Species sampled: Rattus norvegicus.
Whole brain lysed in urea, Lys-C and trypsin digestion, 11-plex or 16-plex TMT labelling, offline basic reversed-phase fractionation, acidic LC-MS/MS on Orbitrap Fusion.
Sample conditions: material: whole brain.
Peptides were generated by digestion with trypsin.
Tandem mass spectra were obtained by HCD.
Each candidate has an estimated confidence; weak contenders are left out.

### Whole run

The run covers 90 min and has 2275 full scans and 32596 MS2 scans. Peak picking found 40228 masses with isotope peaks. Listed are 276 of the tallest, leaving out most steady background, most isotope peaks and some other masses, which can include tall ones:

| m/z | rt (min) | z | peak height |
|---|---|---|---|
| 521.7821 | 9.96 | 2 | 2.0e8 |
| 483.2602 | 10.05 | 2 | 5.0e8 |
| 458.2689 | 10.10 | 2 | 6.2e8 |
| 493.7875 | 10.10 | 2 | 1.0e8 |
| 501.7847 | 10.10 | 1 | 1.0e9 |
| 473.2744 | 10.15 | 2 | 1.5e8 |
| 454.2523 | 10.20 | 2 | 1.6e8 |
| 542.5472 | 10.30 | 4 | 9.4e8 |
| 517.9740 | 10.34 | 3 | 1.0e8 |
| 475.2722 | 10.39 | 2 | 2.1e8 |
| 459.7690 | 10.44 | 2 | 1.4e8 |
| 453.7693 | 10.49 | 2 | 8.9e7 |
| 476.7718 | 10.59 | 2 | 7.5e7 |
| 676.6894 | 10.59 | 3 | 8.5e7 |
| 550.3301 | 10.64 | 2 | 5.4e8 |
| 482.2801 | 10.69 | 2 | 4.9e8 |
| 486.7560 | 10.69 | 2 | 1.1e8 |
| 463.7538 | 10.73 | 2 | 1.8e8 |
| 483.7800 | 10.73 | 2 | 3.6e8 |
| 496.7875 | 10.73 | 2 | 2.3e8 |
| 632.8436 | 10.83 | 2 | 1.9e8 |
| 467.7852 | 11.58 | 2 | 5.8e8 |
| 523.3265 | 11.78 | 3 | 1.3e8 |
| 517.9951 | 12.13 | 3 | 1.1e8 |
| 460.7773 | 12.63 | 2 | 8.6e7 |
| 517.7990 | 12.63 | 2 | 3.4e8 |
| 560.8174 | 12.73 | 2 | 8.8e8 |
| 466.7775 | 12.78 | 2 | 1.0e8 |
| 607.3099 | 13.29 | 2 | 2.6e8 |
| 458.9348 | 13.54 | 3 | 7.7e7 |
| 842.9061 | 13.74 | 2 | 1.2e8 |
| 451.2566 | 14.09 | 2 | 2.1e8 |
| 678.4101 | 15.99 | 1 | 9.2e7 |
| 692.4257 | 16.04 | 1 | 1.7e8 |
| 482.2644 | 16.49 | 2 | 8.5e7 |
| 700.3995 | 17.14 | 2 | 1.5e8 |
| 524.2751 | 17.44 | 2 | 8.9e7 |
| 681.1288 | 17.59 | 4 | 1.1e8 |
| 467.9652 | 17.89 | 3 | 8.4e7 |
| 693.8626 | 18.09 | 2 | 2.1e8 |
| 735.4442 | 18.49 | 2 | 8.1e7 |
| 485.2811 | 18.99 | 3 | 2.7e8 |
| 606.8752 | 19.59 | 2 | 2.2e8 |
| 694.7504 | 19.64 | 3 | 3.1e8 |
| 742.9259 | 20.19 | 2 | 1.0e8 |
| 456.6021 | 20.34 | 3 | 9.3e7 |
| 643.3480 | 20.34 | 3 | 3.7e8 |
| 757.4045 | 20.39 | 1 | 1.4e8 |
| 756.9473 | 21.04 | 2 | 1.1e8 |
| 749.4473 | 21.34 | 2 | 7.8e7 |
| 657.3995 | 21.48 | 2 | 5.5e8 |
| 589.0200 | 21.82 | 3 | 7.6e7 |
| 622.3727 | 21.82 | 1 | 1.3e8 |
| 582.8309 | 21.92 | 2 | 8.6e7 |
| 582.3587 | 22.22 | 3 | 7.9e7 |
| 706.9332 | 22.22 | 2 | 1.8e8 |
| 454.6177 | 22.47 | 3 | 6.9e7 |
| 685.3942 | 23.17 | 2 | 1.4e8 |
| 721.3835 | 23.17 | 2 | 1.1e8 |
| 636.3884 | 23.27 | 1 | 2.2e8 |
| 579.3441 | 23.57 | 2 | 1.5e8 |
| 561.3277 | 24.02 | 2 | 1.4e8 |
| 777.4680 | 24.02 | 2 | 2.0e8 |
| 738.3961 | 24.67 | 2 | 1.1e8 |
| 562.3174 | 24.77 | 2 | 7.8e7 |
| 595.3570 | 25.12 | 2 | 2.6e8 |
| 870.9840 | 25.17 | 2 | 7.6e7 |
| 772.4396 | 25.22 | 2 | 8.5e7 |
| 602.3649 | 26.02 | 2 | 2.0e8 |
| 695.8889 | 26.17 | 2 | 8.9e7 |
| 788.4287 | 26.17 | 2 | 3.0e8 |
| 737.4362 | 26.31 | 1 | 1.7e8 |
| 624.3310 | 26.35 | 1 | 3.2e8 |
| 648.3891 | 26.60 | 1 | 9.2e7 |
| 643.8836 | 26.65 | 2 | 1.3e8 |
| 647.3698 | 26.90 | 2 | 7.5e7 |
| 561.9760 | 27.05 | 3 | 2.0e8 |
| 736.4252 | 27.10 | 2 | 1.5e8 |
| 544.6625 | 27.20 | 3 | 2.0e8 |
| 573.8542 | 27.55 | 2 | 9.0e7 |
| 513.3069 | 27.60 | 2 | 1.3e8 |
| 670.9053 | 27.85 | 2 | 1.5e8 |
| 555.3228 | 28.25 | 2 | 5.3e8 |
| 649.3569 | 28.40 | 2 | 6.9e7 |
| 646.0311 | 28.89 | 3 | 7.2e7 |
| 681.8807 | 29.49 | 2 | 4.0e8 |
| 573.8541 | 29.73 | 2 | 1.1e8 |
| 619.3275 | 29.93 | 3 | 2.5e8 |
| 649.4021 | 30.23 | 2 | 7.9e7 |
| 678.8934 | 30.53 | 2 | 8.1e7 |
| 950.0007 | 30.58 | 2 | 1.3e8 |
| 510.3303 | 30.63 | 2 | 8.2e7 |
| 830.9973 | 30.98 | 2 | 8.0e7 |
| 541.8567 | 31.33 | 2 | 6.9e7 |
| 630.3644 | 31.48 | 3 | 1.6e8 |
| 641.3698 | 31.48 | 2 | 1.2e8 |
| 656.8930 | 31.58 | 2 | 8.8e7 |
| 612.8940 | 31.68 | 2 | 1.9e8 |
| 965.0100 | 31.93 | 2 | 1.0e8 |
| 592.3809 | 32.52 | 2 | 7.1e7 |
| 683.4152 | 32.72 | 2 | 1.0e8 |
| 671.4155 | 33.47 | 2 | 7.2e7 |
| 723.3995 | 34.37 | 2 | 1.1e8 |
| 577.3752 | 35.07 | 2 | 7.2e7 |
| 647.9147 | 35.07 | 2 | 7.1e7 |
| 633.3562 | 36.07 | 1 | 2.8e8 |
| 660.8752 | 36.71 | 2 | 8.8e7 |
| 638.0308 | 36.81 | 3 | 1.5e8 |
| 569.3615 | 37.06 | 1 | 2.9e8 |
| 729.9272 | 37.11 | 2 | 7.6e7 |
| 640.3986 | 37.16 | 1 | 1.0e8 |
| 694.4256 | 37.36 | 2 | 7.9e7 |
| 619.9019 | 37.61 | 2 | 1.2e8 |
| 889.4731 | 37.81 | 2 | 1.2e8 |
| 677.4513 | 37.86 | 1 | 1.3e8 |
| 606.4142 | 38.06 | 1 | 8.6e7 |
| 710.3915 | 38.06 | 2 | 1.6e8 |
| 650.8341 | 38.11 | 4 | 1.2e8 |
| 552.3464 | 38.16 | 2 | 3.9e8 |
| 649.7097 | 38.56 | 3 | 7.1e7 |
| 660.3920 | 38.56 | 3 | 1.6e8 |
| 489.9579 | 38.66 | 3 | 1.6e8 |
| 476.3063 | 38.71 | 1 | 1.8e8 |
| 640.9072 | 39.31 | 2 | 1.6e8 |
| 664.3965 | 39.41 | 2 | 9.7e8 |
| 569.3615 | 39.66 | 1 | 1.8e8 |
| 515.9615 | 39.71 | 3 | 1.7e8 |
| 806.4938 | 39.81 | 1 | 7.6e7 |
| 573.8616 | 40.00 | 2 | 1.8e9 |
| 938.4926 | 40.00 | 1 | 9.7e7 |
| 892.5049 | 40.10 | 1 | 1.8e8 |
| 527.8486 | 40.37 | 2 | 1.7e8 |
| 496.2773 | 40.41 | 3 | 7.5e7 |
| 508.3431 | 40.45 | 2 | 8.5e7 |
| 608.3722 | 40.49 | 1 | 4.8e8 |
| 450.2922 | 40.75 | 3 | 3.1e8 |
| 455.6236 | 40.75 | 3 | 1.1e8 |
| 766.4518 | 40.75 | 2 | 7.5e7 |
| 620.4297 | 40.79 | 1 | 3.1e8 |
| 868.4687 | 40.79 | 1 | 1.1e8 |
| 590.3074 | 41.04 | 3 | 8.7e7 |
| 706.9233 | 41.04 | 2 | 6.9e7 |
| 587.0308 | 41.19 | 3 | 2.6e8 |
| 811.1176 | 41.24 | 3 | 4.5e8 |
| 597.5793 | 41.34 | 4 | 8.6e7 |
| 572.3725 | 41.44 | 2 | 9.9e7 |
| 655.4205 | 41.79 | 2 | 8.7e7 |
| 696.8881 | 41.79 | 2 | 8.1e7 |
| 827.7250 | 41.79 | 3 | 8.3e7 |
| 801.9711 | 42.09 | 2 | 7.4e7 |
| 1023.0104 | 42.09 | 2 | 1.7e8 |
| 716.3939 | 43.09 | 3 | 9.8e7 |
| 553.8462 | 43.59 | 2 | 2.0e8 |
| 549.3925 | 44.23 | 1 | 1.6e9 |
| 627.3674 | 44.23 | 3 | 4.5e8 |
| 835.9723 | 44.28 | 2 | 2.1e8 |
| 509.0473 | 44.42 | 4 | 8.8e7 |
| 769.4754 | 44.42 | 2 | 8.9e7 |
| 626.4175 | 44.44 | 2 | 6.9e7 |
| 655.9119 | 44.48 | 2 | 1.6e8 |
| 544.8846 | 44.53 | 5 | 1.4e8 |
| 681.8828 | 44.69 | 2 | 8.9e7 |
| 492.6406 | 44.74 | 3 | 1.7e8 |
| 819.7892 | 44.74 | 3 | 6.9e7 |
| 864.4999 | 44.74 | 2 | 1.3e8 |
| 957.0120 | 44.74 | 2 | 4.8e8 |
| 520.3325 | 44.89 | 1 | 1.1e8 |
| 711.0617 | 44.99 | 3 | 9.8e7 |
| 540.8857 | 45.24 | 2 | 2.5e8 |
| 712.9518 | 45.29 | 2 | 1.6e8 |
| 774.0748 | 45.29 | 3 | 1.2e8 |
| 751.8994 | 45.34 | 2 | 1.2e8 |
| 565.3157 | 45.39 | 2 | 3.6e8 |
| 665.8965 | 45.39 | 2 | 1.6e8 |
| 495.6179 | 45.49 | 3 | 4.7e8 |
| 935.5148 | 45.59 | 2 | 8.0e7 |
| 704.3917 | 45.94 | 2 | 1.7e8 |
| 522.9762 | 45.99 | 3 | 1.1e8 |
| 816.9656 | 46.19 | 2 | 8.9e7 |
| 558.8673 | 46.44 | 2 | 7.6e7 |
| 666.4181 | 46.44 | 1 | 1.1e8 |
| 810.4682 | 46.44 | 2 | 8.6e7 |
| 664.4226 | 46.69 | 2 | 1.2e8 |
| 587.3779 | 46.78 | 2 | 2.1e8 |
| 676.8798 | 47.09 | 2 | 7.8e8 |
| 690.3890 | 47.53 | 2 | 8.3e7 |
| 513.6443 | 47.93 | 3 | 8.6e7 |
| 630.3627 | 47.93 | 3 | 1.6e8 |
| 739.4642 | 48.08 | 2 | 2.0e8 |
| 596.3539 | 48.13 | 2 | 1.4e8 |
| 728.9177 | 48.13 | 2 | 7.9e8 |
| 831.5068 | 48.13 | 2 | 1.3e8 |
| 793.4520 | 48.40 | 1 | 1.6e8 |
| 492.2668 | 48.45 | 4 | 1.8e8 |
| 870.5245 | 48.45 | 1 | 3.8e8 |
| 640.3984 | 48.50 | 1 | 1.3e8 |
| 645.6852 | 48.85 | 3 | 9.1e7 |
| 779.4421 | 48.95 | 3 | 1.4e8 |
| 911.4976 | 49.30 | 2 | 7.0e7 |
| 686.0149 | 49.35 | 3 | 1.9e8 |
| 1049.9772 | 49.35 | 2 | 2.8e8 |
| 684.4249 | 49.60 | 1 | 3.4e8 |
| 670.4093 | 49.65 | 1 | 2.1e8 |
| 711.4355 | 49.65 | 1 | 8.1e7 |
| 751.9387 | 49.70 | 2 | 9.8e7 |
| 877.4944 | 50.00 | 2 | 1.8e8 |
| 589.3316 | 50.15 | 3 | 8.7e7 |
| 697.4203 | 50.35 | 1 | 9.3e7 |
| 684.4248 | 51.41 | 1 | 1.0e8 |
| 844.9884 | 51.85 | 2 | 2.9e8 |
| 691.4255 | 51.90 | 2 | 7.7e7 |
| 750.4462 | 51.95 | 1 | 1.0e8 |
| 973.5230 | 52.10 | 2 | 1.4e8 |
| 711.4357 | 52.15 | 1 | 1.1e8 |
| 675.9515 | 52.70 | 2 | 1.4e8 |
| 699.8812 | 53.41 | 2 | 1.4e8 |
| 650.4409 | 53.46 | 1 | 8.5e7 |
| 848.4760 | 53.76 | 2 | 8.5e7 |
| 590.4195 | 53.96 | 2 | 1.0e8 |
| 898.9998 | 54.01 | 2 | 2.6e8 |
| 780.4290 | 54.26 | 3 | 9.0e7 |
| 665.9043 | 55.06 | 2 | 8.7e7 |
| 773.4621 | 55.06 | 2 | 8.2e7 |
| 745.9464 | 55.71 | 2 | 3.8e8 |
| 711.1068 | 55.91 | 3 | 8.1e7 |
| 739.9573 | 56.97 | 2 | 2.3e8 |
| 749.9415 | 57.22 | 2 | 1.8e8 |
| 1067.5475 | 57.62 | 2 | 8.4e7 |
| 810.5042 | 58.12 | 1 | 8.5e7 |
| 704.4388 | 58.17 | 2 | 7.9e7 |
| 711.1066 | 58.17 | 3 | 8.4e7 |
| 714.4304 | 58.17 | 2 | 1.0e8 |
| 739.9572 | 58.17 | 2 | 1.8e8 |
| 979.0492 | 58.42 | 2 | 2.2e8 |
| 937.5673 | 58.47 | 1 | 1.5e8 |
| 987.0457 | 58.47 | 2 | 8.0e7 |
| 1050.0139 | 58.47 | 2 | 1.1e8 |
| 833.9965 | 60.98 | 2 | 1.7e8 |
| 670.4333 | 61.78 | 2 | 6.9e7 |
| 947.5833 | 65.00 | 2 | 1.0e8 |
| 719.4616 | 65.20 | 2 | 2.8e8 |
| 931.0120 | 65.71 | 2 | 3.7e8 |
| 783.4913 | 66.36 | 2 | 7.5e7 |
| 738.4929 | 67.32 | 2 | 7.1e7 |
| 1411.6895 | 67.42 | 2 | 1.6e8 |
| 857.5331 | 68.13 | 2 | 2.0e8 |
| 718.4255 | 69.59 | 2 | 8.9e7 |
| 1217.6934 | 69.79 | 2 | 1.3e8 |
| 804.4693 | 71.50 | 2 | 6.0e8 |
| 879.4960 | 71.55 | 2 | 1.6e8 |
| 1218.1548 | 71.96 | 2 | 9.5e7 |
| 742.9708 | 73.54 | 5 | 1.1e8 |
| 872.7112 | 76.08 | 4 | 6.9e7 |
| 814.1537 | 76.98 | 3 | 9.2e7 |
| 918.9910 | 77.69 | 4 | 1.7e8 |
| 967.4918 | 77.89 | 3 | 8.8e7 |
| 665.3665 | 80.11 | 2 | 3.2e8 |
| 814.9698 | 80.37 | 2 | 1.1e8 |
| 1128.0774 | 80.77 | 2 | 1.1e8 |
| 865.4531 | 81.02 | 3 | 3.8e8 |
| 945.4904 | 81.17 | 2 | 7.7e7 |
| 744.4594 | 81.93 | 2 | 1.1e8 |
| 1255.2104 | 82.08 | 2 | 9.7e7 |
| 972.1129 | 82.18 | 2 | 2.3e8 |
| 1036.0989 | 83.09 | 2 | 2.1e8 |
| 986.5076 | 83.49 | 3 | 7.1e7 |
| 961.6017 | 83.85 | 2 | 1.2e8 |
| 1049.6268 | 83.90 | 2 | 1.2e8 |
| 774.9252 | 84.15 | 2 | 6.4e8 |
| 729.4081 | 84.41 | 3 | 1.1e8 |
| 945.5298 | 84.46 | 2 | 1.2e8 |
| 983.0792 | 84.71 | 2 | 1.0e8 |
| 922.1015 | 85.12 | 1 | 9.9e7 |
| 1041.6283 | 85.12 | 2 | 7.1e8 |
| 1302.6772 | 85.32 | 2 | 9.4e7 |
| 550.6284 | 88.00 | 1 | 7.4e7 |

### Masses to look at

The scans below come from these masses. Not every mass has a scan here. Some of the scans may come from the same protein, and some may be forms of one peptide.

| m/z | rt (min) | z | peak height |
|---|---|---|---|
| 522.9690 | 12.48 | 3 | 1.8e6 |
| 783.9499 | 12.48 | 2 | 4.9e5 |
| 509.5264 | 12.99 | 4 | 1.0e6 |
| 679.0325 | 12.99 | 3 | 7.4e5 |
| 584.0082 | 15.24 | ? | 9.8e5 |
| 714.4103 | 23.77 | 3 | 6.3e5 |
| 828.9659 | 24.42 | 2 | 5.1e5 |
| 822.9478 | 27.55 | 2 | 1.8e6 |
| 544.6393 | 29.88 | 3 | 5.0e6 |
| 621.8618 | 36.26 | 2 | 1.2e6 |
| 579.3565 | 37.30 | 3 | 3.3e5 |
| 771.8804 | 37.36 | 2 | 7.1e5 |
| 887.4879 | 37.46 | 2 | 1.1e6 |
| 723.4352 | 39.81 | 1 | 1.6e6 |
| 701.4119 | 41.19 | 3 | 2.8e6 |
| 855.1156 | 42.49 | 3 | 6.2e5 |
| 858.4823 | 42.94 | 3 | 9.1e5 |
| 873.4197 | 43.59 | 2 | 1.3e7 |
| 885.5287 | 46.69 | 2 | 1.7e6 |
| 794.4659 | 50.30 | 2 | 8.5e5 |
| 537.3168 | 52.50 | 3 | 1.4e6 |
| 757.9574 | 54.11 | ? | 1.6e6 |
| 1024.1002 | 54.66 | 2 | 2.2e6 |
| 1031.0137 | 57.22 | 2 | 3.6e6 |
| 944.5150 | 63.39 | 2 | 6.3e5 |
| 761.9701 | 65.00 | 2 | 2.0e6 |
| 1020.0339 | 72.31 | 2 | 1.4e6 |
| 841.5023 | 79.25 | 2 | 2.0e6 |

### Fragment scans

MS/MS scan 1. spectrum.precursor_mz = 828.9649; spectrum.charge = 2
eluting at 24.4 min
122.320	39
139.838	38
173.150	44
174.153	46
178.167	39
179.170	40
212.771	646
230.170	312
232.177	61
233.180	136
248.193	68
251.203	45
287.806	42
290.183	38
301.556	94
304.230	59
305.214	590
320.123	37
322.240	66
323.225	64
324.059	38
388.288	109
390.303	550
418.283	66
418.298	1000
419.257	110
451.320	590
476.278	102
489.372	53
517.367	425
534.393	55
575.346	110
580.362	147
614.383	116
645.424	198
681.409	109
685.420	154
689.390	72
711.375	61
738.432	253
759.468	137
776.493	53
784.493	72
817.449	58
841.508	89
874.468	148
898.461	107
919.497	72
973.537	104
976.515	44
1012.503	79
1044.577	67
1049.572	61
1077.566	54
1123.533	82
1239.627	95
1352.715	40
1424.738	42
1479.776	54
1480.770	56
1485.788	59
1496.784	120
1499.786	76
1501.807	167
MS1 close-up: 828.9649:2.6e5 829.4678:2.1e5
Identified fragments: 305.214 intact tag, 390.303 a1, 418.298 b1, 451.320 y1, 489.372 a2, 517.367 b2, 580.362 y2, 645.424 b3, 681.409 y3, 738.432 y4, 759.468 b4, 898.461 y5, 919.497 b5, 976.515 b6, 1012.503 y6, 1049.572 a7, 1077.566 b7, 1123.533 y7-NH3, 1239.627 y8
Suggested sequence: [+304.2071]-IVQNC[+57.0215]GTEK[+304.2071]
Confidence: 99%
Protein: Metal transporter CNNM2 (Cnnm2, Q5U2P1) (or a close relative)

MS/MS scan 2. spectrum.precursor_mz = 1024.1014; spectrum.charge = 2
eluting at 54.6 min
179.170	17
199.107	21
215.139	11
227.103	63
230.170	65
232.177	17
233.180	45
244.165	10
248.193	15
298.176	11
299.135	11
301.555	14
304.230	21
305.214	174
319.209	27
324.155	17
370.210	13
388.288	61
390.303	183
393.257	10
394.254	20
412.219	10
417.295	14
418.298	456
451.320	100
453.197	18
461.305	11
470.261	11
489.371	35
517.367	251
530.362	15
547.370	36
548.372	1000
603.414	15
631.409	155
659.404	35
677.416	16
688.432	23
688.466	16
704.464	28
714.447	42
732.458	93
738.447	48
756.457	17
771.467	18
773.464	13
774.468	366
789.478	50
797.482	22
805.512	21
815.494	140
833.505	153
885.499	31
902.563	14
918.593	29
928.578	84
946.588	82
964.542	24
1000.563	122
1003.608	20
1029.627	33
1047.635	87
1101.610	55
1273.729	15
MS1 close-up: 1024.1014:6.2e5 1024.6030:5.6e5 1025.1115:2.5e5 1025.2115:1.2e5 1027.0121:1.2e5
Identified fragments: 199.107 int. TP, 215.139 int. TI, 227.103 int. PE, 305.214 intact tag, 324.155 int. PEP, 390.303 a1, 418.298 b1, 451.320 y1, 453.197 int. PEPE, 489.371 a2, 517.367 b2, 530.362 y2-H2O, 548.372 y2, 603.414 a3, 631.409 b3, 659.404 y3-H2O, 677.416 y3, 704.464 a4, 714.447 b4-H2O, 732.458 b4, 756.457 y4-H2O, 774.468 y4, 805.512 a5, 815.494 b5-H2O, 833.505 b5, 885.499 y5-H2O, 918.593 a6, 928.578 b6-H2O, 946.588 b6, 1000.563 y6, 1029.627 b7-H2O, 1047.635 b7, 1101.610 y7, 1273.729 b9
Suggested sequence: [+304.2071]-LVNTTITPEPEPK[+304.2071]
Confidence: 99%
Protein: Leucine zipper protein 1 (Luzp1, Q9ESV1)

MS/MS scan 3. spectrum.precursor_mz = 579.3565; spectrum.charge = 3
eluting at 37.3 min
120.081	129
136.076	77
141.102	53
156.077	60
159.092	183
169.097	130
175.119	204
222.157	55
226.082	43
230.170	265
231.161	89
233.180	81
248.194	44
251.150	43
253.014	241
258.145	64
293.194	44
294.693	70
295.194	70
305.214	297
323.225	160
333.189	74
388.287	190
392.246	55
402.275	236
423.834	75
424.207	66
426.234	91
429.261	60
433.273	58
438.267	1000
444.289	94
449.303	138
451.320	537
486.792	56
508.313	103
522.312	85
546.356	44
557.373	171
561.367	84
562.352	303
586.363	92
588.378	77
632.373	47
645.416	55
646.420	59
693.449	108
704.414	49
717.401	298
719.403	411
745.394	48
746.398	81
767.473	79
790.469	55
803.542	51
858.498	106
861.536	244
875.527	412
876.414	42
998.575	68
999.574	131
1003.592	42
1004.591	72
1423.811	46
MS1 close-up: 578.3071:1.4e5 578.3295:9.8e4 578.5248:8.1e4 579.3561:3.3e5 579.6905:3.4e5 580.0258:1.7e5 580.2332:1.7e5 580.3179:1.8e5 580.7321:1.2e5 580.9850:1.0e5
Identified fragments: 231.161 b1++, 305.214 intact tag, 429.261 b5-H2O++, 438.267 b5++, 451.320 y1, 486.792 b6++, 522.312 b7++, 557.373 b2-NH3, 562.352 y2-H2O, 693.449 y3, 858.498 b5-NH3, 861.536 y5, 875.527 b5
Suggested sequence: [+304.2071]-RLVSDPALEK[+304.2071]
Confidence: 99%
Protein: Glycosyltransferase 1 domain-containing protein 1 (Glt1d1, D3ZUX2)

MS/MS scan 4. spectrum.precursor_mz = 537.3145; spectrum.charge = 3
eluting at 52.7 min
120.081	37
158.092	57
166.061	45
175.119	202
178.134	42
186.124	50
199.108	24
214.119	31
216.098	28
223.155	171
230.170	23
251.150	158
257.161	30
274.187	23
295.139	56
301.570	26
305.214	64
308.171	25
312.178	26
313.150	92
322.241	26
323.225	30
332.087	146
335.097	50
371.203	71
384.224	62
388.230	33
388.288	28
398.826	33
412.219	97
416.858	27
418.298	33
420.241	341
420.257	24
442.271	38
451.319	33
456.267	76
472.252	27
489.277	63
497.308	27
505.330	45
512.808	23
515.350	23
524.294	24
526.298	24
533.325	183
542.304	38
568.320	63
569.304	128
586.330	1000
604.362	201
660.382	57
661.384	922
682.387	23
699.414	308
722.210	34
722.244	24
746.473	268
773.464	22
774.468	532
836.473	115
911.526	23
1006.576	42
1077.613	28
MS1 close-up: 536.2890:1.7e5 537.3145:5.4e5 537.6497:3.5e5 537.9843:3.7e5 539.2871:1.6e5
Identified fragments: 158.092 y1-NH3, 175.119 y1, 186.124 int. NV-CO, 199.108 int. PT, 214.119 int. NV, 216.098 int. TN, 223.155 int. IH-CO, 251.150 int. IH, 257.161 y2-NH3, 274.187 y2, 295.139 int. PTN-H2O, 305.214 intact tag, 308.171 int. GIH, 313.150 int. PTN, 371.203 y3-NH3, 388.230 y3, 412.219 int. PTNV, 420.241 b1, 456.267 b6++, 472.252 y4-NH3, 489.277 y4, 505.330 a2, 512.808 b7++, 533.325 b2, 568.320 y5-H2O, 569.304 y5-NH3, 586.330 y5, 604.362 b3, 661.384 b4, 682.387 y6-NH3, 699.414 y6, 746.473 a5, 774.468 b5, 836.473 y7, 911.526 b6, 1006.576 y9, 1077.613 y10
Suggested sequence: [+304.2071]-DIAGIHLPTNVR
Confidence: 99%
Protein: Protein arginine methyltransferase 9 (Prmt9, A0A8I6AMT6)

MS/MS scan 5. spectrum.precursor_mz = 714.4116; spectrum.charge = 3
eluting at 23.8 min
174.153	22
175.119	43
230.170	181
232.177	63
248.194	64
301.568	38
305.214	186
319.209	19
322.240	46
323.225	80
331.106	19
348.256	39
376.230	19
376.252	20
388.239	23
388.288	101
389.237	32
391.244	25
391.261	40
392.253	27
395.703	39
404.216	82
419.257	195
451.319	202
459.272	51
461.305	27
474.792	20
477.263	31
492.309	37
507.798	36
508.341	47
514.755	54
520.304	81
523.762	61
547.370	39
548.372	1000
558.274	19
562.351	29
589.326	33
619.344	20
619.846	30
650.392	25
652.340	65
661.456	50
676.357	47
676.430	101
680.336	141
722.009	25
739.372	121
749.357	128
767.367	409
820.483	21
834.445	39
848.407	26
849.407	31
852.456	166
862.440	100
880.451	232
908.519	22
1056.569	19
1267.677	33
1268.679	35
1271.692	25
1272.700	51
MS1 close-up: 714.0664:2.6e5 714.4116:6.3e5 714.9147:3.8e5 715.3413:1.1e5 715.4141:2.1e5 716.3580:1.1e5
Identified fragments: 305.214 intact tag, 348.256 a1, 376.252 b1, 451.319 y1, 459.272 y7++, 507.798 y8++, 508.341 y2, 562.351 b3, 589.326 y16+++, 820.483 y6
Suggested sequence: [+304.2071]-AVSPAATQPPPPSGAGK[+304.2071]
Confidence: 90%
Protein: Striated muscle-specific serine/threonine-protein kinase (Speg, Q63638)

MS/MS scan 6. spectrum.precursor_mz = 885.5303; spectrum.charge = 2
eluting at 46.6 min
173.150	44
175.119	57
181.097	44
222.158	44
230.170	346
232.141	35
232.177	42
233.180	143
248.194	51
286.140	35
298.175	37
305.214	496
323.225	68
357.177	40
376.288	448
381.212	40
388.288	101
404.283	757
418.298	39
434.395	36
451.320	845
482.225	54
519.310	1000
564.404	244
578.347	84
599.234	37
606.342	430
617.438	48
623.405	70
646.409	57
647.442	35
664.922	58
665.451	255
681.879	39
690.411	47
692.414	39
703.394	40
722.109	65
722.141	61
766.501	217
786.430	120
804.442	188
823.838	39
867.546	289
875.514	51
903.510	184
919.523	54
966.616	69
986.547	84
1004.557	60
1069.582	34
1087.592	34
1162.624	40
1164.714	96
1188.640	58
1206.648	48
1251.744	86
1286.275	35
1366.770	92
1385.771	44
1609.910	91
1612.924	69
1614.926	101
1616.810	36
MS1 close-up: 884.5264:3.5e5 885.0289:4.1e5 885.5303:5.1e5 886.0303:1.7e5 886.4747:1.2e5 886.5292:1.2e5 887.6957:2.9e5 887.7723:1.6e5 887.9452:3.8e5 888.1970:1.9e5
Identified fragments: 286.140 int. SPT, 298.175 int. PTV, 305.214 intact tag, 376.288 a1, 404.283 b1, 451.320 y1, 519.310 b2, 564.404 y2, 578.347 a3, 606.342 b3, 647.442 y3-H2O, 665.451 y3, 703.394 b4, 766.501 y4, 786.430 b5-H2O, 804.442 b5, 867.546 y5, 875.514 a6, 903.510 b6, 966.616 y6, 986.547 b7-H2O, 1004.557 b7, 1087.592 b8-H2O, 1164.714 y8, 1188.640 b9-H2O, 1206.648 b9, 1251.744 y9, 1366.770 y10
Suggested sequence: [+304.2071]-VDSPTVTTTLK[+304.2071]
Confidence: 99%
Protein: Kinesin light chain 1 (Klc1, P37285)

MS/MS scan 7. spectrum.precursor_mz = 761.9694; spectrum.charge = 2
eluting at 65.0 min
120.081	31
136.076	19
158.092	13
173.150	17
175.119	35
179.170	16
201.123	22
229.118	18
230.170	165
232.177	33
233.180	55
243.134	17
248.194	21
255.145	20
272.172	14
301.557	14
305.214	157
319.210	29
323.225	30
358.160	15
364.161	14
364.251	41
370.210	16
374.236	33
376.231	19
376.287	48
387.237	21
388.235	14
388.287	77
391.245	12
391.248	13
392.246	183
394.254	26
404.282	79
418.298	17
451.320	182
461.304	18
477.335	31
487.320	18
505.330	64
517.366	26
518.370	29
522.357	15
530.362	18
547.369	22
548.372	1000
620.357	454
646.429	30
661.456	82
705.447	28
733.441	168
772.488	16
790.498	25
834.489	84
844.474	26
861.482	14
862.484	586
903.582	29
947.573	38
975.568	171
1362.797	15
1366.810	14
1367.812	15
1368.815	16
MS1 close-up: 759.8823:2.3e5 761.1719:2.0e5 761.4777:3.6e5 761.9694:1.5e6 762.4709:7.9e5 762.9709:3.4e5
Identified fragments: 201.123 int. LD-CO, 229.118 int. LD, 243.134 int. LE, 305.214 intact tag, 358.160 int. DLE, 364.251 a1, 387.237 y4-NH3++, 392.246 b1, 451.320 y1, 477.335 a2, 487.320 b2-H2O, 505.330 b2, 530.362 y2-H2O, 548.372 y2, 620.357 b3, 661.456 y3, 705.447 a4, 733.441 b4, 772.488 y4-H2O, 790.498 y4, 834.489 a5, 844.474 b5-H2O, 862.484 b5, 903.582 y5, 947.573 a6, 975.568 b6
Suggested sequence: [+304.2071]-SLDLEIPK[+304.2071]
Confidence: 99%
Protein: Protein arginine methyltransferase 9 (Prmt9, A0A8I6AMT6)

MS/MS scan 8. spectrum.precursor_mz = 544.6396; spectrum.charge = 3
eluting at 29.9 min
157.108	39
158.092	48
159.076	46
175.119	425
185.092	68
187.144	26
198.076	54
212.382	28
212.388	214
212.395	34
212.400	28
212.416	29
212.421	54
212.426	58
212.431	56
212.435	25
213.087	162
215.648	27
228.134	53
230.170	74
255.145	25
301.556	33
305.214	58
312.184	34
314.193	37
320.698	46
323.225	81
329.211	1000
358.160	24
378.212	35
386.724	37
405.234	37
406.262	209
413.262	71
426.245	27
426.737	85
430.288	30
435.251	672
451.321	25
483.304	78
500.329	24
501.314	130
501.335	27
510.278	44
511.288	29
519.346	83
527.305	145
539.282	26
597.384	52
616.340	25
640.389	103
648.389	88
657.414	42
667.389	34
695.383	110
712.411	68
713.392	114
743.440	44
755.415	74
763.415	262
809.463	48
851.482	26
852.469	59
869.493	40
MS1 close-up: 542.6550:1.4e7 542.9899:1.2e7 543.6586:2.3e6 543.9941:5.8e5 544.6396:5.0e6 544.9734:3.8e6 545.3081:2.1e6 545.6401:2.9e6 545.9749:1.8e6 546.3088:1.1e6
Identified fragments: 157.108 y1-H2O, 158.092 y1-NH3, 175.119 y1, 185.092 int. DP-CO, 213.087 int. DP, 215.648 y3++, 228.134 int. LN, 305.214 intact tag, 314.193 y2-NH3, 320.698 y5-NH3++, 329.211 y5++, 358.160 int. LED, 378.212 y6-NH3++, 386.724 y6++, 406.262 b1, 413.262 y3-NH3, 426.245 y7-H2O++, 426.737 y7-NH3++, 430.288 y3, 435.251 y7++, 483.304 int. LNVR, 501.335 b2-H2O, 519.346 b2, 527.305 y4-NH3, 539.282 int. PDLNV, 640.389 y5-NH3, 648.389 b3, 657.414 y5, 695.383 int. PDLNVR, 755.415 y6-NH3, 763.415 b4, 851.482 y7-H2O, 852.469 y7-NH3, 869.493 y7
Suggested sequence: [+304.2071]-TLEDPDLNVRR
Confidence: 99%
Protein: Cullin-associated NEDD8-dissociated protein 1 (Cand1, P97536)

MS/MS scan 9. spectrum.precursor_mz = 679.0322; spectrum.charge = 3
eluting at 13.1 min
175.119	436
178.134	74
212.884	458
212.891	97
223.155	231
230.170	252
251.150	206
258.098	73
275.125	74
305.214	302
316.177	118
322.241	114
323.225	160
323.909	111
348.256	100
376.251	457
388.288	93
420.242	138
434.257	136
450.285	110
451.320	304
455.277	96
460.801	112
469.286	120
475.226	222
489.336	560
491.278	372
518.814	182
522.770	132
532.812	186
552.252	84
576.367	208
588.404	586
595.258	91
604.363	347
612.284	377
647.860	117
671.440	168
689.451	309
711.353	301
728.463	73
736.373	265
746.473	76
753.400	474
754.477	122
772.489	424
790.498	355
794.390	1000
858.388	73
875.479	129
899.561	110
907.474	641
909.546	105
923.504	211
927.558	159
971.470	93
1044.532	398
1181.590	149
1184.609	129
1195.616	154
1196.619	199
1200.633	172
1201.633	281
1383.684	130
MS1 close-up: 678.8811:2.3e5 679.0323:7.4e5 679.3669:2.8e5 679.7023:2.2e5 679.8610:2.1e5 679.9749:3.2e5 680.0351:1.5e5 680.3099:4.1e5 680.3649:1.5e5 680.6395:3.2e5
Identified fragments: 175.119 y1, 305.214 intact tag, 348.256 a1, 376.251 b1, 455.277 b6-H2O++, 475.226 y4, 489.336 b2, 532.812 b7++, 588.404 b3, 595.258 y5-NH3, 612.284 y5, 671.440 b4-H2O, 689.451 b4, 711.353 y6, 772.489 b5-H2O, 790.498 b5, 794.390 y7-CH4SO, 858.388 y7, 899.561 a6, 907.474 y8-CH4SO, 909.546 b6-H2O, 927.558 b6, 971.470 y8, 1044.532 y9-CH4SO, 1181.590 y10-CH4SO, 1383.684 y12-CH4SO
Suggested sequence: [+304.2071]-ALVTTHHLM[+15.9949]VHGNER
Confidence: 99%
Protein: Clathrin coat assembly protein AP180 (Snap91, Q05140)

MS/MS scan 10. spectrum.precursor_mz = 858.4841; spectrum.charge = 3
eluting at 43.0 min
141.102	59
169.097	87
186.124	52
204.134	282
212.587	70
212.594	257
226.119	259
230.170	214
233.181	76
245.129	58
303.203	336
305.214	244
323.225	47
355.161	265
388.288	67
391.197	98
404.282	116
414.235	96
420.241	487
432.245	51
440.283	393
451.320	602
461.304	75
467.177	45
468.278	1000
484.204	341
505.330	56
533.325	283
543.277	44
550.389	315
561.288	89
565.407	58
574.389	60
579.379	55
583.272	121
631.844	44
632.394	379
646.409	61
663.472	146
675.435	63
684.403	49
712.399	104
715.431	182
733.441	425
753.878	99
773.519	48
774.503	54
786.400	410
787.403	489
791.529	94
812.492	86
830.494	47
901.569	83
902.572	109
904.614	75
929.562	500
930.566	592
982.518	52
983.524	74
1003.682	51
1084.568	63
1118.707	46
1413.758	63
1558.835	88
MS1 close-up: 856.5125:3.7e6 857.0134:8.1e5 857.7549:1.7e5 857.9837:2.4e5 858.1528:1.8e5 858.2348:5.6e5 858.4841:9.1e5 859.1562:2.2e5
Identified fragments: 305.214 intact tag, 404.282 b1, 451.320 y1, 461.304 b2, 550.389 y2, 574.389 b3, 663.472 y3, 675.435 b4, 773.519 y4-H2O, 774.503 y4-NH3, 791.529 y4, 812.492 b5, 904.614 y5, 1003.682 y6, 1118.707 y7
Suggested sequence: [+304.2071]-VGLTHTM[+15.9949]EHEDVIQIVK[+304.2071]
Confidence: 99%
Protein: Developmentally-regulated GTP-binding protein 2 (Drg2, A6HF46)

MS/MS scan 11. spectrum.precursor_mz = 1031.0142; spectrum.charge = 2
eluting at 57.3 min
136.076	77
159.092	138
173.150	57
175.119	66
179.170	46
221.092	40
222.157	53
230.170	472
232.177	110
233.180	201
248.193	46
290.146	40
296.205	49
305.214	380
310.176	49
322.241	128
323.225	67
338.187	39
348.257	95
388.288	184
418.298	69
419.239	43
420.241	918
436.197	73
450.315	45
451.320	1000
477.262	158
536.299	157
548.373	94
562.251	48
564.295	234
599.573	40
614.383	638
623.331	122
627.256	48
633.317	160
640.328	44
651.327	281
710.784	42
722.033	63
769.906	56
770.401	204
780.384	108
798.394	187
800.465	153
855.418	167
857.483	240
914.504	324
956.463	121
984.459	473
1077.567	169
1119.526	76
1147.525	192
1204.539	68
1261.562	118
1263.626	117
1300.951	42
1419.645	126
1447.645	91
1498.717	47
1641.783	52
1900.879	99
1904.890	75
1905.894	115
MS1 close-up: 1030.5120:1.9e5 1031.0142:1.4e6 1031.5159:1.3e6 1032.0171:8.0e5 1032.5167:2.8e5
Identified fragments: 136.076 Imm-Y, 159.092 Imm-W, 221.092 int. YG, 305.214 intact tag, 420.241 b1, 451.320 y1, 477.262 b2, 536.299 a3, 564.295 b3, 614.383 y2, 623.331 a4, 633.317 b4-H2O, 651.327 b4, 770.401 a5, 780.384 b5-H2O, 798.394 b5, 800.465 y3, 855.418 b6, 857.483 y4, 914.504 y5, 956.463 a7, 984.459 b7, 1077.567 y6, 1119.526 a8, 1147.525 b8, 1204.539 b9, 1261.562 b10, 1263.626 y8, 1419.645 a11, 1447.645 b11, 1641.783 y12
Suggested sequence: [+304.2071]-DGSSFGEYGGWYK[+304.2071]
Confidence: 99%
Protein: Kinesin light chain 1 (Klc1, P37285)

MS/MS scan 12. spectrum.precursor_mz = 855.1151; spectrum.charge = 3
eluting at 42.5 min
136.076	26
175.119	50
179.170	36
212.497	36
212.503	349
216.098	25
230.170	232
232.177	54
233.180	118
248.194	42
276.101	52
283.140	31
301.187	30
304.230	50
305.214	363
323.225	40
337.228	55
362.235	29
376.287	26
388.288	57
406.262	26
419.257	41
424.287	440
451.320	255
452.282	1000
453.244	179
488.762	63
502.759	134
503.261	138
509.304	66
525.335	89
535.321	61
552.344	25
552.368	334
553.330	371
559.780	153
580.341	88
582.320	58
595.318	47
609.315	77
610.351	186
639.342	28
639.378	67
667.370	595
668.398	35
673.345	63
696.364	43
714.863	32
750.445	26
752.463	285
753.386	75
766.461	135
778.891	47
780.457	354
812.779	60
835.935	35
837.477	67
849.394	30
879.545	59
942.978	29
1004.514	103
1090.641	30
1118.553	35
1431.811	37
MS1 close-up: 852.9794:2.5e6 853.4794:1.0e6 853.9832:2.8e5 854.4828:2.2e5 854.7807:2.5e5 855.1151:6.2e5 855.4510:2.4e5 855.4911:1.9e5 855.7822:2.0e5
Identified fragments: 136.076 Imm-Y, 305.214 intact tag, 362.235 b1, 419.257 b2, 451.320 y1, 552.368 y2, 582.320 b3, 639.342 b4, 696.364 b5, 753.386 b6, 766.461 y4, 879.545 y5, 1004.514 b9-CH4SO, 1090.641 y7-CH4SO, 1118.553 b10-CH4SO, 1431.811 y10-CH4SO
Suggested sequence: [+304.2071]-GGYGGGM[+15.9949]PANVQM[+15.9949]QLVDTK[+304.2071]
Confidence: 90%
Protein: CDC42 small effector protein 2 (Cdc42se2, A1L1K4)

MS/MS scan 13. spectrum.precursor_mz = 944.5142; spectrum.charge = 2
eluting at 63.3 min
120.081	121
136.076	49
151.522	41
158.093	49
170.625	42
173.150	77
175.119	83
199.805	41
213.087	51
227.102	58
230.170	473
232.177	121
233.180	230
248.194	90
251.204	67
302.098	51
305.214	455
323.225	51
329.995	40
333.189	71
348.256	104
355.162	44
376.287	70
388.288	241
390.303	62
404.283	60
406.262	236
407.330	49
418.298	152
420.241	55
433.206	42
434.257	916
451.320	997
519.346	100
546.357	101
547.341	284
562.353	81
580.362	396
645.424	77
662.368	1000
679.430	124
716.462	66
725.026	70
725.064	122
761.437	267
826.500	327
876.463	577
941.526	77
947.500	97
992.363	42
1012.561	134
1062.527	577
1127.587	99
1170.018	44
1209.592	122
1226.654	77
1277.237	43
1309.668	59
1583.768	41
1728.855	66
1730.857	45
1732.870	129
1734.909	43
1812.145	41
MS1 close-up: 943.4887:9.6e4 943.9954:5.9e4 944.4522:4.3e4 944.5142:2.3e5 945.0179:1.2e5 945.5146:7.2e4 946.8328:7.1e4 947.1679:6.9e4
Identified fragments: 120.081 Imm-F, 302.098 int. DAD, 305.214 intact tag, 406.262 a1, 433.206 int. ADFV, 434.257 b1, 451.320 y1, 519.346 a2, 547.341 b2, 562.353 y2-H2O, 580.362 y2, 662.368 b3, 679.430 y3, 761.437 b4, 826.500 y4, 876.463 b5, 941.526 y5, 947.500 b6, 1012.561 y6, 1062.527 b7, 1127.587 y7, 1209.592 b8, 1226.654 y8
Suggested sequence: [+304.2071]-ELDVDADFVEK[+304.2071]
Confidence: 99%
Protein: Nuclear receptor-binding factor 2 (Nrbf2, Q9QYK3)

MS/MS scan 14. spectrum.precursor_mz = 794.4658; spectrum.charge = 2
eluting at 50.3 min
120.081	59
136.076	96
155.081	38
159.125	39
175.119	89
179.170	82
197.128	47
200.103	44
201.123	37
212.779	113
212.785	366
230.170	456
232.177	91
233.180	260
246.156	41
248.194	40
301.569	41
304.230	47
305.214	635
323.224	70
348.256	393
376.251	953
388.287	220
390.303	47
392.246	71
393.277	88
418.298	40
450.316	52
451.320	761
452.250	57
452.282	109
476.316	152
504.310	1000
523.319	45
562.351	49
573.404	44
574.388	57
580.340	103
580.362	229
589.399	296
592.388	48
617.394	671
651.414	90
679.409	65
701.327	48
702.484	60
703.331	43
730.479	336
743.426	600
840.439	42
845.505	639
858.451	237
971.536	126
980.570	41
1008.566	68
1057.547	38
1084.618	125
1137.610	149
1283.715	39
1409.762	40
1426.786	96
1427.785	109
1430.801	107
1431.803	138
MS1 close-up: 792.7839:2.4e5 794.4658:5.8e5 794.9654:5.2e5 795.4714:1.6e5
Identified fragments: 136.076 Imm-Y, 305.214 intact tag, 348.256 a1, 376.251 b1, 451.320 y1, 476.316 a2, 504.310 b2, 562.351 y2-H2O, 580.362 y2, 589.399 a3, 617.394 b3, 702.484 a4, 730.479 b4, 743.426 y3, 840.439 y4-H2O, 845.505 b5, 858.451 y4, 971.536 y5, 980.570 a6, 1008.566 b6, 1084.618 y6, 1137.610 b7
Suggested sequence: [+304.2071]-AQLLDYEK[+304.2071]
Confidence: 99%
Protein: Glutamyl aminopeptidase (Enpep, P50123)

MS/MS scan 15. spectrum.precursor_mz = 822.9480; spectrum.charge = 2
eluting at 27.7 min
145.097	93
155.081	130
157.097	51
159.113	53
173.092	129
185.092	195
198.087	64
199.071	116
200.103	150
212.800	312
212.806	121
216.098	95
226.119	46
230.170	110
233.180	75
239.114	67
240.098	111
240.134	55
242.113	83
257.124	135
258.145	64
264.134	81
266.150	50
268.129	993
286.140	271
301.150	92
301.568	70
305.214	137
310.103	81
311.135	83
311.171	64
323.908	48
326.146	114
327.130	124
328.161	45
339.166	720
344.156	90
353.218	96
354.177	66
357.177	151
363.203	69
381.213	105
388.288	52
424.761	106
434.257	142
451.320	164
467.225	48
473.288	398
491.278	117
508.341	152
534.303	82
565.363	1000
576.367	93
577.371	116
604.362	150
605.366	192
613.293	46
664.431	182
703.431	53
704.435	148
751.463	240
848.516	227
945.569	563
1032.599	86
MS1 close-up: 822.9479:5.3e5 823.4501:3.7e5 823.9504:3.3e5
Identified fragments: 145.097 int. AT-CO, 155.081 int. AT-H2O, 157.097 a2, 173.092 int. AT, 185.092 b2, 198.087 int. QS-H2O, 200.103 int. AQ, 216.098 int. QS, 257.124 int. QQ, 258.145 a3, 268.129 b3-H2O, 286.140 b3, 301.150 int. TAQ, 305.214 intact tag, 326.146 int. QQS-H2O, 328.161 int. AQQ, 339.166 b4-H2O, 344.156 int. QQS, 357.177 b4, 381.213 int. PPSV, 451.320 y1, 467.225 b5-H2O, 473.288 y7++, 508.341 y2, 565.363 y3, 613.293 b6, 664.431 y4, 751.463 y5, 848.516 y6, 945.569 y7, 1032.599 y8
Suggested sequence: [+42.0106]-AATAQQSPPSVGGK[+304.2071]
Confidence: 99%
Protein: THUMP domain containing 1 (AABR07005588.1, A0ABK0LET2)

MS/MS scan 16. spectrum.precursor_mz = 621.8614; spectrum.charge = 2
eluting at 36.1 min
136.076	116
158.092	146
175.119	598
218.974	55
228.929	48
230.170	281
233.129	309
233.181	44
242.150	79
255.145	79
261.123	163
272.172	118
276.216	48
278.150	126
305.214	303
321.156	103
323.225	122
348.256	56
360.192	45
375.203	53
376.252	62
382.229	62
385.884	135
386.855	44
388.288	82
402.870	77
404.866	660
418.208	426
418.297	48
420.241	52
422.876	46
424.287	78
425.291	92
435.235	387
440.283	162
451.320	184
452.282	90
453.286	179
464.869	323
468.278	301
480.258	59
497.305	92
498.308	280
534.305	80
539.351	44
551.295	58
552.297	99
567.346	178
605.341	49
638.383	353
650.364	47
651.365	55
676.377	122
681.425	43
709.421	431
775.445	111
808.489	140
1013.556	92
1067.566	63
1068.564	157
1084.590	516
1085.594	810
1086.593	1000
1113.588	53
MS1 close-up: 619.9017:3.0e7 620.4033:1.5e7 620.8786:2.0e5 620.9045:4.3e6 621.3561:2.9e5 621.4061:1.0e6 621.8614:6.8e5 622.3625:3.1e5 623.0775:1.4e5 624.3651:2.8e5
Identified fragments: 136.076 Imm-Y, 158.092 y1-NH3, 175.119 y1, 242.150 int. VAA, 305.214 intact tag, 321.156 y2-NH3, 360.192 int. VPY, 418.208 y3-NH3, 435.235 y3, 440.283 a1, 468.278 b1, 534.305 y4, 539.351 a2, 567.346 b2, 605.341 y5, 638.383 b3, 676.377 y6, 681.425 a4, 709.421 b4, 775.445 y7, 808.489 b5
Suggested sequence: [+304.2071]-YVAAVPYR
Confidence: 99%
Protein: 7-dehydrocholesterol reductase (Dhcr7, Q9Z2Z8)

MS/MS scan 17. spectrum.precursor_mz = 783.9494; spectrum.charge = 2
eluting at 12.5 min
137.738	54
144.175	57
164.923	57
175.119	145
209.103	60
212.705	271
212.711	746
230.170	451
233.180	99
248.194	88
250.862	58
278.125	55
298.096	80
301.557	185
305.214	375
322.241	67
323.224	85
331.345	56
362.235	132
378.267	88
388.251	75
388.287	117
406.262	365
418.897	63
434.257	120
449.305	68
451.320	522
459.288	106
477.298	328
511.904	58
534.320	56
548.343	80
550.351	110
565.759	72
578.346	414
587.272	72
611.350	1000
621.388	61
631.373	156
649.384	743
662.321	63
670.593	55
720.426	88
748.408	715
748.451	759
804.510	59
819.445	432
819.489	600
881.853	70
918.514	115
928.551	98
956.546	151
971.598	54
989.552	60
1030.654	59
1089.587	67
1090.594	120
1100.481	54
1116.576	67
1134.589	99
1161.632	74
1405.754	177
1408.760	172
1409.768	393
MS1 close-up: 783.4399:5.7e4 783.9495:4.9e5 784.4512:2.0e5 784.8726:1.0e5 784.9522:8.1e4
Identified fragments: 209.103 int. AH, 298.096 int. HC[+57.0215], 305.214 intact tag, 378.267 a1, 406.262 b1, 449.305 a2, 451.320 y1, 459.288 b2-H2O, 477.298 b2, 550.351 a3, 578.346 b3, 611.350 y2, 621.388 a4, 631.373 b4-H2O, 649.384 b4, 748.408 y3, 748.451 b5, 819.445 y4, 819.489 b6, 918.514 y5, 928.551 a7, 956.546 b7, 989.552 y6, 1090.594 y7, 1116.576 b8, 1161.632 y8
Suggested sequence: [+304.2071]-TATAVAHC[+57.0215]K[+304.2071]
Confidence: 99%
Protein: Small ribosomal subunit protein uS9 (Rps16, P62250)

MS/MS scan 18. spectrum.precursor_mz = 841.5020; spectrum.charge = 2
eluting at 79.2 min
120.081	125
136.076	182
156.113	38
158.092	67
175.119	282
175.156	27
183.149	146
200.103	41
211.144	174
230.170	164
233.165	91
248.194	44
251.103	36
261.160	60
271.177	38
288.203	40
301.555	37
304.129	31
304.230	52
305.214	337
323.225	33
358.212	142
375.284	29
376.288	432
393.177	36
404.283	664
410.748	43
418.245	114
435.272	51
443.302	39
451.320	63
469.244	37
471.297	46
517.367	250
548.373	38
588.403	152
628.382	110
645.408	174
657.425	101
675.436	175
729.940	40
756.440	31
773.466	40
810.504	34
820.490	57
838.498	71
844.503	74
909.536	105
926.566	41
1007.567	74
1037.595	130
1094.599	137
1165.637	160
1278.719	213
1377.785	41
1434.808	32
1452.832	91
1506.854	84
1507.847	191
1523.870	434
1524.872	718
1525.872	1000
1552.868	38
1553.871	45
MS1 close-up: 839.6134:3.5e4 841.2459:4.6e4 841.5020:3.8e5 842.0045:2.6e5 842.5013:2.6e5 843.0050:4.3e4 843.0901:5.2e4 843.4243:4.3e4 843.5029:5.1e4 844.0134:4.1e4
Identified fragments: 120.081 Imm-F, 136.076 Imm-Y, 158.092 y1-NH3, 175.119 y1, 183.149 int. PI-CO, 200.103 int. AQ, 211.144 int. PI, 233.165 int. IF-CO, 251.103 int. SY, 261.160 int. IF, 271.177 y2-NH3, 288.203 y2, 305.214 intact tag, 358.212 int. PIF, 376.288 a1, 393.177 int. ASYA, 404.283 b1, 418.245 y3-NH3, 435.272 y3, 471.297 int. PIFL, 517.367 b2, 588.403 b3, 628.382 y5-NH3, 645.408 y5, 657.425 b4-H2O, 675.436 b4, 756.440 y6-NH3, 773.466 y6, 810.504 a5, 820.490 b5-H2O, 838.498 b5, 844.503 y7, 909.536 b6, 1007.567 y8, 1037.595 b7, 1094.599 y9, 1165.637 y10, 1278.719 y11, 1377.785 b10-NH3
Suggested sequence: [+304.2071]-VLASYAQPIFLR
Confidence: 99%
Protein: Long-chain fatty acid transport protein 1 (Slc27a1, P97849)

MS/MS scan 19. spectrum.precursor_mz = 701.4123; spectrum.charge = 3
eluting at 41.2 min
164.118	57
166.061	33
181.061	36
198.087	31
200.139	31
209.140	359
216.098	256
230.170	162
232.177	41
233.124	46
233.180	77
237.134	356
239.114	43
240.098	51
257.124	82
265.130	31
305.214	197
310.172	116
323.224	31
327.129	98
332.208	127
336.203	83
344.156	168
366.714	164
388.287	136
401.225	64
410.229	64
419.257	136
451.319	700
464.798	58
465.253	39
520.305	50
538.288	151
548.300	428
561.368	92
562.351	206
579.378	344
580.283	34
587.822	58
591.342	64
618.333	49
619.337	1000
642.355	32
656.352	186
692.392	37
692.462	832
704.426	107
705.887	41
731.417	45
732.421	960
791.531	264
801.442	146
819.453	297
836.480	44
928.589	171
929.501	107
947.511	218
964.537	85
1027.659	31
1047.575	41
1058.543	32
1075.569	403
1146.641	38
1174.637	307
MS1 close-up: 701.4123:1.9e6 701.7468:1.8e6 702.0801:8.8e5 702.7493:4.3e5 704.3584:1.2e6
Identified fragments: 198.087 int. SQ-H2O, 209.140 int. VH-CO, 216.098 int. SQ, 237.134 int. VH, 257.124 int. QQ, 305.214 intact tag, 336.203 int. VHV, 344.156 int. SQQ, 419.257 b1, 451.319 y1, 464.798 y5++, 520.305 a2, 548.300 b2, 561.368 y2-H2O, 562.351 y2-NH3, 579.378 y2, 591.342 a3, 619.337 b3, 656.352 b9++, 692.462 y3, 704.426 a4, 705.887 b10++, 732.421 b4, 791.531 y4, 801.442 b5-H2O, 819.453 b5, 928.589 y5, 929.501 b6-H2O, 947.511 b6, 1027.659 y6, 1047.575 a7, 1058.543 b7-NH3, 1075.569 b7, 1146.641 a8, 1174.637 b8
Suggested sequence: [+304.2071]-NEAISQQVHVLQK[+304.2071]
Confidence: 99%
Protein: Ectopic P-granules 5 autophagy tethering factor (Epg5, A0A0G2JZ84)

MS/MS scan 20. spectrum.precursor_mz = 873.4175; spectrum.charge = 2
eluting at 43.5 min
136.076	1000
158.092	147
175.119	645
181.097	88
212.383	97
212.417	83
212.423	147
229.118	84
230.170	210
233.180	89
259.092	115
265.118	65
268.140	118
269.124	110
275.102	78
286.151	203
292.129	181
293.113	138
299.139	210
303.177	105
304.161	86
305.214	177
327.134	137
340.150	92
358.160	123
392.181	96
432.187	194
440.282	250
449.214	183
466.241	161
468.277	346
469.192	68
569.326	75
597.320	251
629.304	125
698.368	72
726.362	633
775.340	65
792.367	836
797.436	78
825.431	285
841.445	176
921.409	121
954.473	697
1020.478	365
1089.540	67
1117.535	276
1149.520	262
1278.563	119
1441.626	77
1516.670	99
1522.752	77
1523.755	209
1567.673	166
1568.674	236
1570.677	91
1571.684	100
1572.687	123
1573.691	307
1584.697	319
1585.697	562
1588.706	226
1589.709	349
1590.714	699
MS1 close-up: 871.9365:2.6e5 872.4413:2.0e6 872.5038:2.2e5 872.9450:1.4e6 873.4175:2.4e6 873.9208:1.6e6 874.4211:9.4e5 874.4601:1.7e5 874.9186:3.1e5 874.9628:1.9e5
Identified fragments: 136.076 Imm-Y, 158.092 y1-NH3, 175.119 y1, 229.118 int. EV, 259.092 int. EE, 265.118 int. EY-CO, 275.102 int. EY-H2O, 286.151 y2-NH3, 292.129 int. YQ, 293.113 int. EY, 299.139 int. YY-CO, 303.177 y2, 305.214 intact tag, 327.134 int. YY, 340.150 int. EEV-H2O, 358.160 int. EEV, 392.181 int. VEY, 440.282 a1, 449.214 y3-NH3, 466.241 y3, 468.277 b1, 569.326 a2, 597.320 b2, 629.304 y4, 698.368 a3, 726.362 b3, 775.340 y5-NH3, 792.367 y5, 797.436 a4, 825.431 b4, 921.409 y6, 954.473 b5, 1020.478 y7, 1089.540 a6, 1117.535 b6, 1149.520 y8, 1278.563 y9
Suggested sequence: [+304.2071]-YEEVEYYYQR
Confidence: 99%
Protein: Kinesin light chain 1 (Klc1, P37285)

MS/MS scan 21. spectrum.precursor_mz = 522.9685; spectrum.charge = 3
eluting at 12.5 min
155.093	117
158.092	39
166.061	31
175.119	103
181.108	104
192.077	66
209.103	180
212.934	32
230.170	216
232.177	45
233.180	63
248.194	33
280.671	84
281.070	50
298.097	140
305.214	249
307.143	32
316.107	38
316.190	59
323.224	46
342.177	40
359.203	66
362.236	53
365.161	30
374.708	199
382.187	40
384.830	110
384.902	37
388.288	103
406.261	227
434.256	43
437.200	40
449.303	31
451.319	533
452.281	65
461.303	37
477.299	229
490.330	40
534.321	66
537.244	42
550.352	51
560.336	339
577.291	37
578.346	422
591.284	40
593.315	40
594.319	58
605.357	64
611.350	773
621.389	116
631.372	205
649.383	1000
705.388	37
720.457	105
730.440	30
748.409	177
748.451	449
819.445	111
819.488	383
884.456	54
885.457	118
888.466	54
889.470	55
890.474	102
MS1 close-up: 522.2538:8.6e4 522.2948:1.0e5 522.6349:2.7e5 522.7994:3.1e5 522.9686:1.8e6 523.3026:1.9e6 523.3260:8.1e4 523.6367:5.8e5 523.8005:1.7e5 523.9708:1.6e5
Same neutral mass as scan 17, at another charge and at about the same time. Shared peaks include scan 17's b3, b4, b5, b6, y1, y2, y3 and y4.
Identified fragments: 181.108 int. AH-CO, 209.103 int. AH, 298.097 int. HC[+57.0215], 305.214 intact tag, 374.708 y3++, 406.261 b1, 449.303 a2, 451.319 y1, 477.299 b2, 550.352 a3, 560.336 b3-H2O, 578.346 b3, 594.319 y2-NH3, 611.350 y2, 621.389 a4, 631.372 b4-H2O, 649.383 b4, 720.457 a5, 730.440 b5-H2O, 748.409 y3, 748.451 b5, 819.445 y4, 819.488 b6
Suggested sequence: [+304.2071]-TATAVAHC[+57.0215]K[+304.2071]
Confidence: 99%
Protein: Small ribosomal subunit protein uS9 (Rps16, P62250)

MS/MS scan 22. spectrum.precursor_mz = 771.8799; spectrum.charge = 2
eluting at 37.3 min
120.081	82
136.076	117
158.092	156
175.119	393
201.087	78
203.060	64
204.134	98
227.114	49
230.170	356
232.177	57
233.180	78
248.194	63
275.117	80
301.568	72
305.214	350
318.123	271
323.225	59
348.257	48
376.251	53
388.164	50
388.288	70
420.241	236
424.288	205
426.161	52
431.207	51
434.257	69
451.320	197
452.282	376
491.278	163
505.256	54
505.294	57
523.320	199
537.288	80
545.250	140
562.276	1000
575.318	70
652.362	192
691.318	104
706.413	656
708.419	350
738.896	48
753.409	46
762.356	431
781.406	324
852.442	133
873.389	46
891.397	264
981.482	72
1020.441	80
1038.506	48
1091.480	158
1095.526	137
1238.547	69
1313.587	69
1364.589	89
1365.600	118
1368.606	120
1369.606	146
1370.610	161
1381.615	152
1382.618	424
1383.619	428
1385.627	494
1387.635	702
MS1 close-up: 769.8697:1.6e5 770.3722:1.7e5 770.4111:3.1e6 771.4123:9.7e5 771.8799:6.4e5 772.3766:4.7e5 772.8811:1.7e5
Identified fragments: 120.081 Imm-F, 158.092 y1-NH3, 175.119 y1, 201.087 int. AE, 305.214 intact tag, 318.123 y2-NH3, 388.164 int. GGLC[+57.0215], 424.288 a1, 431.207 y3-NH3, 452.282 b1, 505.256 y4, 523.320 b2, 545.250 y5-NH3, 562.276 y5, 652.362 b3, 691.318 y6, 753.409 a4, 762.356 y7, 781.406 b4, 852.442 b5, 873.389 y8-H2O, 891.397 y8, 981.482 b6, 1020.441 y9, 1038.506 b7, 1091.480 y10, 1095.526 b8
Suggested sequence: [+304.2071]-FAEEAEGGLC[+57.0215]R
Confidence: 99%
Protein: Striated muscle-specific serine/threonine-protein kinase (Speg, Q63638)

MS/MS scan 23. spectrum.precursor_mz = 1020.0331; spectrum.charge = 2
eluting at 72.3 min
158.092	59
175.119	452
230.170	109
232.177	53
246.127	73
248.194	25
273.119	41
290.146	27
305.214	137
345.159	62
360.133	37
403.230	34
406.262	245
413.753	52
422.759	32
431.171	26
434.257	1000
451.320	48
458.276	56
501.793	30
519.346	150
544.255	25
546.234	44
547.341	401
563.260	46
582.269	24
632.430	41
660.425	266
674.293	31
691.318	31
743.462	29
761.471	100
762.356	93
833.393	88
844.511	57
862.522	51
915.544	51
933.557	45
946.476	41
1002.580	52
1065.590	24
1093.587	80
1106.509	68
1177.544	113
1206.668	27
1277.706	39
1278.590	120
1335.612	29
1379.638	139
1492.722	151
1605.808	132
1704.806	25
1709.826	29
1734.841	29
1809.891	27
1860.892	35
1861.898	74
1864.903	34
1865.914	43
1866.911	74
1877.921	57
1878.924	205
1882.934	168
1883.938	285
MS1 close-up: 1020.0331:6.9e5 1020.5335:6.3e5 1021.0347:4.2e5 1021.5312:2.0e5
Identified fragments: 158.092 y1-NH3, 175.119 y1, 273.119 y2-NH3, 290.146 y2, 305.214 intact tag, 345.159 int. AC[+57.0215]L, 360.133 int. AQC[+57.0215], 403.230 y3, 406.262 a1, 431.171 int. AAQC[+57.0215], 434.257 b1, 519.346 a2, 546.234 y4-NH3, 547.341 b2, 563.260 y4, 632.430 a3, 660.425 b3, 674.293 y5-NH3, 691.318 y5, 743.462 b4-H2O, 761.471 b4, 762.356 y6, 833.393 y7, 844.511 b5-H2O, 862.522 b5, 915.544 b6-H2O, 933.557 b6, 946.476 y8, 1065.590 a7, 1093.587 b7, 1106.509 y9, 1177.544 y10, 1206.668 b8, 1277.706 b9, 1278.590 y11, 1379.638 y12, 1492.722 y13, 1605.808 y14
Suggested sequence: [+304.2071]-EILTTAC[+57.0215]LAAQC[+57.0215]IDR
Confidence: 99%
Protein: Myotubularin-related protein 9 (Mtmr9, A6K6G4)

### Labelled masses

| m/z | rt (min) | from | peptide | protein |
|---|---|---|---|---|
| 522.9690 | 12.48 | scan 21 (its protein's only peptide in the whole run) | [+304.2071]-TATAVAHC[+57.0215]K[+304.2071] | Rps16 (rests on one peptide) |
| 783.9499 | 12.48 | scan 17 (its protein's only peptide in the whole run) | [+304.2071]-TATAVAHC[+57.0215]K[+304.2071] | Rps16 (rests on one peptide) |
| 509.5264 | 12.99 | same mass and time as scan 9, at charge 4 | [+304.2071]-ALVTTHHLM[+15.9949]VHGNER | Snap91 |
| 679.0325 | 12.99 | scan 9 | [+304.2071]-ALVTTHHLM[+15.9949]VHGNER | Snap91 |
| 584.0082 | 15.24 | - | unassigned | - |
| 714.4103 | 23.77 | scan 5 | [+304.2071]-AVSPAATQPPPPSGAGK[+304.2071] | Speg |
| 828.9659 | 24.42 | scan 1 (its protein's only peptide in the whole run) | [+304.2071]-IVQNC[+57.0215]GTEK[+304.2071] | Cnnm2 (or a close relative) (rests on one peptide) |
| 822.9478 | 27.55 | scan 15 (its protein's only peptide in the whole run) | [+42.0106]-AATAQQSPPSVGGK[+304.2071] | THUMP domain containing 1 (A0ABK0LET2) (rests on one peptide) |
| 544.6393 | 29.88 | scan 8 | [+304.2071]-TLEDPDLNVRR | Cand1 |
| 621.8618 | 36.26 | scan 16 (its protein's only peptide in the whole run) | [+304.2071]-YVAAVPYR | Dhcr7 (rests on one peptide) |
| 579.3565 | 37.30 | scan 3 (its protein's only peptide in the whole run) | [+304.2071]-RLVSDPALEK[+304.2071] | Glt1d1 (rests on one peptide) |
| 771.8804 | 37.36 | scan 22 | [+304.2071]-FAEEAEGGLC[+57.0215]R | Speg |
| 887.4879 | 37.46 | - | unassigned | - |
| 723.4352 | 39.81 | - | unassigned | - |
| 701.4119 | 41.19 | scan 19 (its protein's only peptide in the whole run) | [+304.2071]-NEAISQQVHVLQK[+304.2071] | Epg5 (rests on one peptide) |
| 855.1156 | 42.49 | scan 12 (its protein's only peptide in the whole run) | [+304.2071]-GGYGGGM[+15.9949]PANVQM[+15.9949]QLVDTK[+304.2071] | Cdc42se2 (rests on one peptide) |
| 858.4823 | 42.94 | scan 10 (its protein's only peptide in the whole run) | [+304.2071]-VGLTHTM[+15.9949]EHEDVIQIVK[+304.2071] | Drg2 (rests on one peptide) |
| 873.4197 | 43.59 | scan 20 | [+304.2071]-YEEVEYYYQR | Klc1 |
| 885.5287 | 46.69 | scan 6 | [+304.2071]-VDSPTVTTTLK[+304.2071] | Klc1 |
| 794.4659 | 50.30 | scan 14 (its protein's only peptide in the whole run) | [+304.2071]-AQLLDYEK[+304.2071] | Enpep (rests on one peptide) |
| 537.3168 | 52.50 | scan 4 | [+304.2071]-DIAGIHLPTNVR | Prmt9 |
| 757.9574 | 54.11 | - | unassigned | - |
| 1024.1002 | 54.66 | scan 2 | [+304.2071]-LVNTTITPEPEPK[+304.2071] | Luzp1 |
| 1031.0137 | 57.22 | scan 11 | [+304.2071]-DGSSFGEYGGWYK[+304.2071] | Klc1 |
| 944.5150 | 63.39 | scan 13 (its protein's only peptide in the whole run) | [+304.2071]-ELDVDADFVEK[+304.2071] | Nrbf2 (rests on one peptide) |
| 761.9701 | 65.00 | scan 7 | [+304.2071]-SLDLEIPK[+304.2071] | Prmt9 |
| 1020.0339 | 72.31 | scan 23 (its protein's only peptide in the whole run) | [+304.2071]-EILTTAC[+57.0215]LAAQC[+57.0215]IDR | Mtmr9 (rests on one peptide) |
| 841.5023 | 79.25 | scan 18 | [+304.2071]-VLASYAQPIFLR | Slc27a1 |

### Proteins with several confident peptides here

- Scans 4 and 7: 2 peptides of Protein arginine methyltransferase 9 (Prmt9, A0A8I6AMT6). These scans cover residues 270-277 and 357-368 of its 875 residues.
- Scans 5 and 22: 2 peptides of Striated muscle-specific serine/threonine-protein kinase (Speg, Q63638). These scans cover residues 552-568 and 921-931 of its 3259 residues.
- Scans 6, 11 and 20: 3 peptides of Kinesin light chain 1 (Klc1, P37285). These scans cover residues 355-364, 442-454 and 458-468 of its 560 residues.